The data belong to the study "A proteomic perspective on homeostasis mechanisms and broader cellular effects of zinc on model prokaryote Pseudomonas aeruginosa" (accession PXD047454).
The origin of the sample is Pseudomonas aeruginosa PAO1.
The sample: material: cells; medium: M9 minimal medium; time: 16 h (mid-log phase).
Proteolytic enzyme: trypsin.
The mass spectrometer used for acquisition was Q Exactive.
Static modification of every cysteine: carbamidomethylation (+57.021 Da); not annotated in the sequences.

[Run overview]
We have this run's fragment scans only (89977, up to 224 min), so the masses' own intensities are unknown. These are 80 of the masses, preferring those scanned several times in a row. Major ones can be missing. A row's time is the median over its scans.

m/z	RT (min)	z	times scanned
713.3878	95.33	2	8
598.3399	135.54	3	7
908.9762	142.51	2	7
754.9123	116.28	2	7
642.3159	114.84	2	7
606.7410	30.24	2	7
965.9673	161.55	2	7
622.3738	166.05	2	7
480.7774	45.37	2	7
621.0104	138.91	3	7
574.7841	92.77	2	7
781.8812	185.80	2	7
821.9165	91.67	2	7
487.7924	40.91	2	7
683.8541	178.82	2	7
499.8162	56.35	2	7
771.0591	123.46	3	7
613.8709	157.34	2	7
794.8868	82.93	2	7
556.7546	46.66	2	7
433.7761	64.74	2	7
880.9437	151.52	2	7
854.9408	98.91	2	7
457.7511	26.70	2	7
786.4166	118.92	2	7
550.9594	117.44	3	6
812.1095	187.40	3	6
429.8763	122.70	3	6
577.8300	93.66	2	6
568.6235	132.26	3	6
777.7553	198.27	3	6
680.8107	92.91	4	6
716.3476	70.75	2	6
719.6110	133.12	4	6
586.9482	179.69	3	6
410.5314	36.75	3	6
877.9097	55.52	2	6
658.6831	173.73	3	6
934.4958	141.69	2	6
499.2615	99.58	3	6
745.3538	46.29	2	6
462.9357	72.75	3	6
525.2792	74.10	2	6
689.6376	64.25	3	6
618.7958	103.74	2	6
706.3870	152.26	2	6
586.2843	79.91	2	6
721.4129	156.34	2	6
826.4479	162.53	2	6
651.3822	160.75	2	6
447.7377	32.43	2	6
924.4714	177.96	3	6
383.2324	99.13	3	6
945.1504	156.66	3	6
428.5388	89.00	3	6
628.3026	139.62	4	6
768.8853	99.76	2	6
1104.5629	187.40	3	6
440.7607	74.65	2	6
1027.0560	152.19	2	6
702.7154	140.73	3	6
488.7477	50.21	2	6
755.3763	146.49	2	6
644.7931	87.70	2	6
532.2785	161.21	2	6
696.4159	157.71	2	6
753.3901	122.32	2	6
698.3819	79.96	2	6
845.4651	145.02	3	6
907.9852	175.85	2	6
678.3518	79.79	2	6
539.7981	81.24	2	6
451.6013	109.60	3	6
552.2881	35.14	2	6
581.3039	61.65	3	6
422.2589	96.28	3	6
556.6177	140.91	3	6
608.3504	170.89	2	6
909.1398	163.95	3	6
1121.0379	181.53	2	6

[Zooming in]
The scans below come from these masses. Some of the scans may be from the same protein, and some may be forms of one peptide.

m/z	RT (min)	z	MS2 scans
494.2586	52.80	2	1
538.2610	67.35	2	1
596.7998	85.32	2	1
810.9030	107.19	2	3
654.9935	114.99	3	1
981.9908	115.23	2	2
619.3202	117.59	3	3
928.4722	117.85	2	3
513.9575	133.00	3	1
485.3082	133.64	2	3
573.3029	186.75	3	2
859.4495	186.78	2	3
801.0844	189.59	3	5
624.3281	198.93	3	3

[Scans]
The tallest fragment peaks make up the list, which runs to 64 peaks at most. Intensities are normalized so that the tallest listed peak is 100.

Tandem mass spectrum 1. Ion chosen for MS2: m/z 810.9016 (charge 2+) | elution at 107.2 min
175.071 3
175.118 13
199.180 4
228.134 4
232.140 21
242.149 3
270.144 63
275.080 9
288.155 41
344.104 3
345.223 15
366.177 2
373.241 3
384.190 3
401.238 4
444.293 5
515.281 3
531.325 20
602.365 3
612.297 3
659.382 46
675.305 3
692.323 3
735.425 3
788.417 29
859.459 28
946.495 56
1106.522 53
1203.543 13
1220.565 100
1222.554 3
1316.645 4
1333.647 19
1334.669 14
Matches:
* SSIINCSAEGASVLGR [near certain, 99%]
Interpreted peaks: y12 = 1220.565, b3-H2O = 270.144, y10 = 946.495, y11 = 1106.522, y7 = 659.382, b3 = 288.155, y8 = 788.417, y9 = 859.459, y2 = 232.140, y5 = 531.325, y13 = 1333.647, y3 = 345.223, y1 = 175.118, y12-NH3 = 1203.543, internal NC = 275.080, y4 = 444.293, b4 = 401.238, internal IN = 228.134, b2 = 175.071, b6 = 675.305, y6 = 602.365, b5 = 515.281, a4 = 373.241

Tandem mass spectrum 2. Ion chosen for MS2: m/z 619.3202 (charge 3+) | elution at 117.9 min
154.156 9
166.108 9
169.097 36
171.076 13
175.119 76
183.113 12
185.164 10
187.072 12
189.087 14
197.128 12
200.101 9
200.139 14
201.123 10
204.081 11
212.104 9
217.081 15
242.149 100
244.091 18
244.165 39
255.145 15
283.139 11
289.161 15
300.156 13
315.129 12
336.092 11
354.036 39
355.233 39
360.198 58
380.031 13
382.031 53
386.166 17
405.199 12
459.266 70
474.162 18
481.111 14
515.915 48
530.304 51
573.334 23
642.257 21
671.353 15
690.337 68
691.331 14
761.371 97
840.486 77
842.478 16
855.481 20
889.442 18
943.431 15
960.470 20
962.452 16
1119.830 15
Matches:
* GALIQVADQAQACAVANR [near certain, 99%]
Interpreted peaks: b3 = 242.149, y7 = 761.371, y1 = 175.119, y4 = 459.266, y6 = 690.337, y3 = 360.198, y5 = 530.304, b4 = 355.233, y9 = 960.470, internal DQ = 244.091, internal ADQA = 386.166, y9-NH3 = 943.431, y2 = 289.161, internal ADQ = 315.129, internal AD = 187.072, internal QA = 200.101

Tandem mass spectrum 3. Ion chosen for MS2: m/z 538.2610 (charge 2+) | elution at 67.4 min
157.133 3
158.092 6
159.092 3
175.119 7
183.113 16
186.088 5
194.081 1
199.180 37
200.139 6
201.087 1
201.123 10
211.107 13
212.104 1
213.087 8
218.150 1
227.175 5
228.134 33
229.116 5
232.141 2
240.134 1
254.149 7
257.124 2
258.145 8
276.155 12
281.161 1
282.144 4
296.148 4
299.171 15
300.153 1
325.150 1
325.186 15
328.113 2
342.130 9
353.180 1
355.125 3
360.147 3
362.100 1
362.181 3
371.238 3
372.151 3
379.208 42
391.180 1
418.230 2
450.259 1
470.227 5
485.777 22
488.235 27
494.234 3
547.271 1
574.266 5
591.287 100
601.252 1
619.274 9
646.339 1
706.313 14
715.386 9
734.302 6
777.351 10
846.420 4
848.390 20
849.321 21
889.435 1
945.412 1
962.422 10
Matches:
* LNAADPDFGR [near certain, 99%]
Interpreted peaks: y5 = 591.287, y3 = 379.208, b2 = 228.134, y8 = 848.390, b3 = 299.171, y6 = 706.313, b2-NH3 = 211.107, y7 = 777.351, y9 = 962.422, internal DP = 213.087, y1 = 175.119, y1-NH3 = 158.092, a2 = 200.139, internal NA = 186.088, y5-NH3 = 574.266, b3-NH3 = 282.144, y5²⁺ = 296.148, y4 = 494.234, internal NAAD = 372.151, y3-NH3 = 362.181, internal DPD = 328.113, y2 = 232.141, internal NAA = 257.124, y9-NH3 = 945.412, b3-H2O = 281.161, b4-NH3 = 353.180

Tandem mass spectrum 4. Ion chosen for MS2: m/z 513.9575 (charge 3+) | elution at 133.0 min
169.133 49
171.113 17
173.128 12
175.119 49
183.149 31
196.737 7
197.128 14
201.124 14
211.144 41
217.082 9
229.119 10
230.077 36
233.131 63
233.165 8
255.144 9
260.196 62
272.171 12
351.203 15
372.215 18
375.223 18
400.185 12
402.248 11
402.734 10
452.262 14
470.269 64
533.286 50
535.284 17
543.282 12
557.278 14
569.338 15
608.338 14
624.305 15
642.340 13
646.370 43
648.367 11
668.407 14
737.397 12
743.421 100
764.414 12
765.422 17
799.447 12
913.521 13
Matches:
* VAGVSEVVMVVPTPR [near certain, 99%]
Interpreted peaks: y4 = 470.269, y1 = 175.119, b2 = 171.113, y5 = 569.338, y6 = 668.407, y4-H2O = 452.262, b7 = 642.340, y2 = 272.171, b6 = 543.282, y7 = 799.447, y2-NH3 = 255.144
Likely co-fragmented peptide: LGLPLMVQR [z=2] - y3 = 402.248, y4 = 533.286, y5 = 646.370, y6 = 743.421, y8 = 913.521

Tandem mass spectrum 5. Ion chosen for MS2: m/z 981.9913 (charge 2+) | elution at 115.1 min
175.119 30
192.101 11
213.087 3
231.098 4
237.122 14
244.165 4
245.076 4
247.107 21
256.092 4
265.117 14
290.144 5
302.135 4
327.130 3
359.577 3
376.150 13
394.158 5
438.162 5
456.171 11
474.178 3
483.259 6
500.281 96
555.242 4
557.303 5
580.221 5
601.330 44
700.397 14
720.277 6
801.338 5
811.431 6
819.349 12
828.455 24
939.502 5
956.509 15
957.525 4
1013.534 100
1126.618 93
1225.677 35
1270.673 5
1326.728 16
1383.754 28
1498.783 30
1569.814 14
Matches:
* YTEADGTVLGQQVTPLDR [near certain, 99%]
Interpreted peaks: y9 = 1013.534, y4 = 500.281, y10 = 1126.618, y5 = 601.330, y11 = 1225.677, y14 = 1498.783, y1 = 175.119, y13 = 1383.754, y7 = 828.455, b2-H2O = 247.107, y12 = 1326.728, y8 = 956.509, y15 = 1569.814, y6 = 700.397, b2 = 265.117, a2 = 237.122, b3-H2O = 376.150, b8-H2O = 819.349, b7-H2O = 720.277, y7-NH3 = 811.431, y4-NH3 = 483.259, y2 = 290.144, b5 = 580.221, b3 = 394.158, internal TEA = 302.135, internal TE = 231.098, internal TE-H2O = 213.087

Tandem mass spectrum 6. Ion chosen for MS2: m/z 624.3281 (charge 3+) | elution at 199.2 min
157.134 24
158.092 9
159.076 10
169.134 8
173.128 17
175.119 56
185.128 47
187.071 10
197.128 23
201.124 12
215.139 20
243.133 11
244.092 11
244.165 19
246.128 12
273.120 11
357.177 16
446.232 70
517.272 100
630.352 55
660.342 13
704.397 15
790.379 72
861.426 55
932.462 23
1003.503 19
Matches:
* GEINEIVLAAACIAGVDR [near certain, 99%]
Interpreted peaks: y5 = 517.272, y7 = 790.379, y4 = 446.232, y1 = 175.119, y6 = 630.352, y8 = 861.426, internal LA = 185.128, internal LA-CO = 157.134, y9 = 932.462, internal EI-CO = 215.139, y10 = 1003.503, internal EIN = 357.177, y2-NH3 = 273.120, internal EI = 243.133, internal NE = 244.092, b2 = 187.071, a2 = 159.076, y1-NH3 = 158.092

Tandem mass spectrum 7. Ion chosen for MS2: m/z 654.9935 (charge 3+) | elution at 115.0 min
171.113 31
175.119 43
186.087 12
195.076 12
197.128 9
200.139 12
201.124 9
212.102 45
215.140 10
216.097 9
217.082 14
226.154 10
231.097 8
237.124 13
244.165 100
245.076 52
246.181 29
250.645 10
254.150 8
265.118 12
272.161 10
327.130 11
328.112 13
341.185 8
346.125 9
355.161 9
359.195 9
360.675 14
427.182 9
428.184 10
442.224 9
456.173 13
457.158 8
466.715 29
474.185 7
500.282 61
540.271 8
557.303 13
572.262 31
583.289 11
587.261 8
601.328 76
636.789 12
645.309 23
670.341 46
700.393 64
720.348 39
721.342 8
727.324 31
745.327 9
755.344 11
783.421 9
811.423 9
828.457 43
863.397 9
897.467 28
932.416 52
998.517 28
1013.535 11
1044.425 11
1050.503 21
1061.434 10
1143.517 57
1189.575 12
Same neutral mass as scan 5, at another charge and at about the same time. Shared peaks include scan 5's b2, y1, y4, y5, y6, y7 and y9.
Matches:
* YTEADGTVLGQQVTPLDR [very likely, 90%]
Interpreted peaks: y5 = 601.328, y6 = 700.393, y4 = 500.282, y1 = 175.119, y7 = 828.457, a2 = 237.124, b2 = 265.118, y9 = 1013.535, y4²⁺ = 250.645, y7-NH3 = 811.423

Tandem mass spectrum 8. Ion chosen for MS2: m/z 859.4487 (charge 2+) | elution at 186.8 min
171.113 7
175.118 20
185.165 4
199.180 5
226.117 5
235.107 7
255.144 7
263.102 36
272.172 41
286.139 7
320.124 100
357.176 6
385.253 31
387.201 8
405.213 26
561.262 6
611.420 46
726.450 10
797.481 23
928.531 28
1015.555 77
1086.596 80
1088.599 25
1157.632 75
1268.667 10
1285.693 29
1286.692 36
Matches:
* FDGLQAASMADLILPR [near certain, 99%]
Interpreted peaks: b3 = 320.124, y10 = 1086.596, y9 = 1015.555, y11 = 1157.632, y5 = 611.420, y2 = 272.172, y12 M+1 = 1286.692, b2 = 263.102, y3 = 385.253, y12 = 1285.693, y8 = 928.531, y7 = 797.481, y1 = 175.118, y6 = 726.450, y12-NH3 = 1268.667, internal DGL = 286.139, y2-NH3 = 255.144, a2 = 235.107, internal GL = 171.113, b5 = 561.262

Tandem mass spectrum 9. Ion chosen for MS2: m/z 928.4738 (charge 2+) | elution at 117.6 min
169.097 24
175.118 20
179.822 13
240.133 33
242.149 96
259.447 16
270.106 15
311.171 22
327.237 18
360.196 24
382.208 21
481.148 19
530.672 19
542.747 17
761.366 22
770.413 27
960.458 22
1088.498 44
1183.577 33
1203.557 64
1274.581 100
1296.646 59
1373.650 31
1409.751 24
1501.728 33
Same neutral mass as scan 2, in a different charge state and at about the same time. The peaks in common include that scan's b3, y1, y3, y7 and y9.
Matches:
* GALIQVADQAQACAVANR [near certain, 99%]
Interpreted peaks: y12 = 1274.581, b3 = 242.149, y11 = 1203.557, y13 = 1373.650, y3 = 360.196, y7 = 761.366, y9 = 960.458, y1 = 175.118

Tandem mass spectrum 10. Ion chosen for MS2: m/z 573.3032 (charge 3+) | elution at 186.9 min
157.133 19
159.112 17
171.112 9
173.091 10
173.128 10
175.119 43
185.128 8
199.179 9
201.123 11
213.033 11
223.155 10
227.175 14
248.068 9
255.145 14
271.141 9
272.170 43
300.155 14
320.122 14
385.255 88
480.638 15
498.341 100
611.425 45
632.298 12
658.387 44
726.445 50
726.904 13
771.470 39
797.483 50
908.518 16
The same neutral mass as scan 8, at another charge and at about the same time. Shared peaks include that scan's b3, y1, y2, y3, y5, y6 and y7.
Matches:
* FDGLQAASMADLILPR [near certain, 99%]
Interpreted peaks: y4 = 498.341, y3 = 385.255, y6 = 726.445, y7 = 797.483, y5 = 611.425, y1 = 175.119, y2 = 272.170, internal LI = 227.175, b3 = 320.122, y2-NH3 = 255.145, internal ADL = 300.155, b6 = 632.298, internal QAA = 271.141, internal LI-CO = 199.179, internal GL = 171.112

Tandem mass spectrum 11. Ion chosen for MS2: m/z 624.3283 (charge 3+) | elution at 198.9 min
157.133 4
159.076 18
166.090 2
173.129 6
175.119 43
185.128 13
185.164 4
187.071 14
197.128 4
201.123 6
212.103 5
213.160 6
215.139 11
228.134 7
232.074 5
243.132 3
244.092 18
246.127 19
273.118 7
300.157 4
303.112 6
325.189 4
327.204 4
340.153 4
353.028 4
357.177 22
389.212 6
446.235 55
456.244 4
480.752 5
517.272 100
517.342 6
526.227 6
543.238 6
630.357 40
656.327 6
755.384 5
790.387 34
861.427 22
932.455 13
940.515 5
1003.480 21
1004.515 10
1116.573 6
The same precursor as scan 6 and at about the same time. Shared peaks include scan 6's b2, y1, y4, y5, y6, y7, y8 and y9.
Matches:
* GEINEIVLAAACIAGVDR [near certain, 99%]
Interpreted peaks: y5 = 517.272, y4 = 446.235, y1 = 175.119, y6 = 630.357, y7 = 790.387, y8 = 861.427, internal EIN = 357.177, y10 = 1003.480, a2 = 159.076, internal NE = 244.092, b2 = 187.071, internal LA = 185.128, y9 = 932.455, internal EI-CO = 215.139, y2-NH3 = 273.118, internal IN = 228.134, b6 = 656.327, b5 = 543.238, internal AAC = 303.112, y3 = 389.212, y11 = 1116.573, internal IV = 213.160, b7 = 755.384, internal AC = 232.074, internal NEIV = 456.244, internal LA-CO = 157.133, internal IV-CO = 185.164, b3 = 300.157, internal LAAA = 327.204, internal EI = 243.132

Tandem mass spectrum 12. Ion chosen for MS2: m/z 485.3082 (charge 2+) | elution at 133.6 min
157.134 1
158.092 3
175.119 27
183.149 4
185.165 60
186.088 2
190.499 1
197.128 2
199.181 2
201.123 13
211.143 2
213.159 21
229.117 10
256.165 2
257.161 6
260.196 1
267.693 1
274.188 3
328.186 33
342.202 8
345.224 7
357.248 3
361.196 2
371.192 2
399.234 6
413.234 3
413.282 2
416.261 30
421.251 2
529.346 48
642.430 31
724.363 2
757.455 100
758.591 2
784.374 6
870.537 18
Matches:
* VLDIIAAVR [near certain, 99%]
Interpreted peaks: y7 = 757.455, a2 = 185.165, y5 = 529.346, b3 = 328.186, y6 = 642.430, y4 = 416.261, y1 = 175.119, b2 = 213.159, y8 = 870.537, internal LD-CO = 201.123, internal LD = 229.117, internal LDI = 342.202, y3 = 345.224, y2-NH3 = 257.161, y4-NH3 = 399.234, y1-NH3 = 158.092, y2 = 274.188, internal IAA = 256.165

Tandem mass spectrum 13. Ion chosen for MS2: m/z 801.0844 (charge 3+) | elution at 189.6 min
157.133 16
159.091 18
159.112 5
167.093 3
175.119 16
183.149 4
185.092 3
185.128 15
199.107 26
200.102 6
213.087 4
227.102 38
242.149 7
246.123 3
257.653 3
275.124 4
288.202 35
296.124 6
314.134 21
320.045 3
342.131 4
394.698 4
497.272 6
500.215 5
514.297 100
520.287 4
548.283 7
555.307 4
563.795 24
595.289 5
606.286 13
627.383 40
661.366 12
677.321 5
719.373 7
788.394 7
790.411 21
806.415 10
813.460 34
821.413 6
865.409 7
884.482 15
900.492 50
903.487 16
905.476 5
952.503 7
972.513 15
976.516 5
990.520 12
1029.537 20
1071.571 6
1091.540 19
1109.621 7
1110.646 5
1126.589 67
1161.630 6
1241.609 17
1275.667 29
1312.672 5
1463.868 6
Matches:
* IAPEHLELSVADPESWLPEIR [near certain, 99%]
Interpreted peaks: y4 = 514.297, y9 = 1126.589, y7 = 900.492, y5 = 627.383, internal PE = 227.102, y2 = 288.202, y6 = 813.460, b12 = 1275.667, internal PE-CO = 199.107, y9²⁺ = 563.795, internal PES = 314.134, b7 = 790.411, y8 = 1029.537, imm. W = 159.091, y10 = 1241.609, b8 = 903.487, a2 = 157.133, y1 = 175.119, b9-H2O = 972.513, b2 = 185.128, internal PEHLE = 606.286, b6 = 661.366, b9 = 990.520, y14²⁺ = 806.415, b5 = 548.283, internal PEHLEL = 719.373, internal PES-H2O = 296.124, b10-H2O = 1071.571, y4-NH3 = 497.272, internal PESW = 500.215, a5 = 520.287, internal DP = 213.087, internal DPE = 342.131, y4²⁺ = 257.653, internal DP-CO = 185.092

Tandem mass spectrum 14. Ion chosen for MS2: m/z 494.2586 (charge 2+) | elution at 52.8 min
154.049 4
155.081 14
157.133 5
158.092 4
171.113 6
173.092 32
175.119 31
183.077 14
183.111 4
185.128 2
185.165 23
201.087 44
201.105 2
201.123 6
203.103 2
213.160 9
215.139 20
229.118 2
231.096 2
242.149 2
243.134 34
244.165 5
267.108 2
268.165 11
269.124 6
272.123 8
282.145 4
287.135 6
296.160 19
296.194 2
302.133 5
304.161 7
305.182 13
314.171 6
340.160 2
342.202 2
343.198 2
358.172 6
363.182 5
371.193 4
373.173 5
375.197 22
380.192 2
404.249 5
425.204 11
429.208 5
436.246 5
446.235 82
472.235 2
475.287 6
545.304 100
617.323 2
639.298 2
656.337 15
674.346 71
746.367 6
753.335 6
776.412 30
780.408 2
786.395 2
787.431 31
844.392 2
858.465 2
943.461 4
Matches:
* EALEVAAER [near certain, 99%]
Interpreted peaks: y5 = 545.304, y4 = 446.235, y6 = 674.346, b2 = 201.087, internal LE = 243.134, a2 = 173.092, y7 = 787.431, y1 = 175.119, y3 = 375.197, internal LE-CO = 215.139, b3-H2O = 296.160, y6-H2O = 656.337, b2-H2O = 183.077, b4-H2O = 425.204, internal AAE = 272.123, y2 = 304.161, internal EV-CO = 201.123, b3 = 314.171, y3-NH3 = 358.172, internal VA = 171.113, y2-NH3 = 287.135, internal AL-CO = 157.133, y4-NH3 = 429.208, internal EVAA = 371.193, y1-NH3 = 158.092, y8 = 858.465, internal AL = 185.128, internal EV = 229.118, internal VAA = 242.149, internal LEV = 342.202
Likely co-fragmented peptide: VLTEAAVTGK [z=2] - b2 = 213.160, y3 = 305.182, y4 = 404.249, y5 = 475.287, y8 = 776.412

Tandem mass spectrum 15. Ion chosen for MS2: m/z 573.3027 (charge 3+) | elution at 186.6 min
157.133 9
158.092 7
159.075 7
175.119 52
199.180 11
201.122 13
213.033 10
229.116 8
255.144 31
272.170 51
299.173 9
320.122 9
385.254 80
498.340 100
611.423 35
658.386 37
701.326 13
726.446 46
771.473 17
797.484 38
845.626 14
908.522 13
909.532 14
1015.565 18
Same precursor as scan 10 and at about the same time. The peaks in common include that scan's b3, y1, y2, y3, y4, y5, y6 and y7.
Matches:
* FDGLQAASMADLILPR [near certain, 99%]
Interpreted peaks: y4 = 498.340, y3 = 385.254, y1 = 175.119, y2 = 272.170, y6 = 726.446, y7 = 797.484, y5 = 611.423, y2-NH3 = 255.144, y9 = 1015.565, internal DL-CO = 201.122, b3 = 320.122, internal DL = 229.116, internal AS = 159.075, y1-NH3 = 158.092

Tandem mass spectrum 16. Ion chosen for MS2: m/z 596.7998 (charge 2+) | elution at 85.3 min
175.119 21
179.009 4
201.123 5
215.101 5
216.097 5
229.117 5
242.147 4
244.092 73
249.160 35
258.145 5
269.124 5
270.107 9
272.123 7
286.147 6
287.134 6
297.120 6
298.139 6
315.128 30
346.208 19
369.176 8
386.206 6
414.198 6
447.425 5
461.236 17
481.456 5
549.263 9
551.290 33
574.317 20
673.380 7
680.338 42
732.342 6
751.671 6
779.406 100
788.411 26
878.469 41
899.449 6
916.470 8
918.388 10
Matches:
* GDAAVVEFTQR [near certain, 99%]
Interpreted peaks: y6 = 779.406, b3 = 244.092, y5 = 680.338, y7 = 878.469, y4 = 551.290, b4 = 315.128, y1 = 175.119, b4-H2O = 297.120, y2-NH3 = 286.147, b5 = 414.198, a4 = 287.134, a5 = 386.206, internal VE = 229.117, a3 = 216.097, internal VE-CO = 201.123
Likely co-fragmented peptide: LYQDVLDAQK [z=2] - y3 = 346.208, y4 = 461.236, y5 = 574.317, y7 = 788.411, y8 = 916.470

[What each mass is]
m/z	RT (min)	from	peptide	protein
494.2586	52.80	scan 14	EALEVAAER	hisD
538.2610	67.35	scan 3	LNAADPDFGR	hisD
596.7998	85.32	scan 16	GDAAVVEFTQR	hisD
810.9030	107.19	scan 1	SSIINCSAEGASVLGR	hisD
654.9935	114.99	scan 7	YTEADGTVLGQQVTPLDR	hisD
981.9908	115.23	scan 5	YTEADGTVLGQQVTPLDR	hisD
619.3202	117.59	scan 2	GALIQVADQAQACAVANR	hisD
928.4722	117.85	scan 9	GALIQVADQAQACAVANR	hisD
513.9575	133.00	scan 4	VAGVSEVVMVVPTPR	hisD
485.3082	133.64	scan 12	VLDIIAAVR	hisD
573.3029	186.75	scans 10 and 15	FDGLQAASMADLILPR	hisD
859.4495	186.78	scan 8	FDGLQAASMADLILPR	hisD
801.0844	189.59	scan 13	IAPEHLELSVADPESWLPEIR	hisD
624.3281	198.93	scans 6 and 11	GEINEIVLAAACIAGVDR	hisD

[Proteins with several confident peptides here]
- Scans 1, 2, 3, 4, 5, 6, 7, 8, 9, 10, 11, 12, 13, 14, 15 and 16: 11 peptides of Histidinol dehydrogenase (hisD, Q9HVW9). These scans cover residues 10-19, 39-47, 50-76, 92-100, 115-132, 157-189, 312-350 and 397-412 of its 440 residues.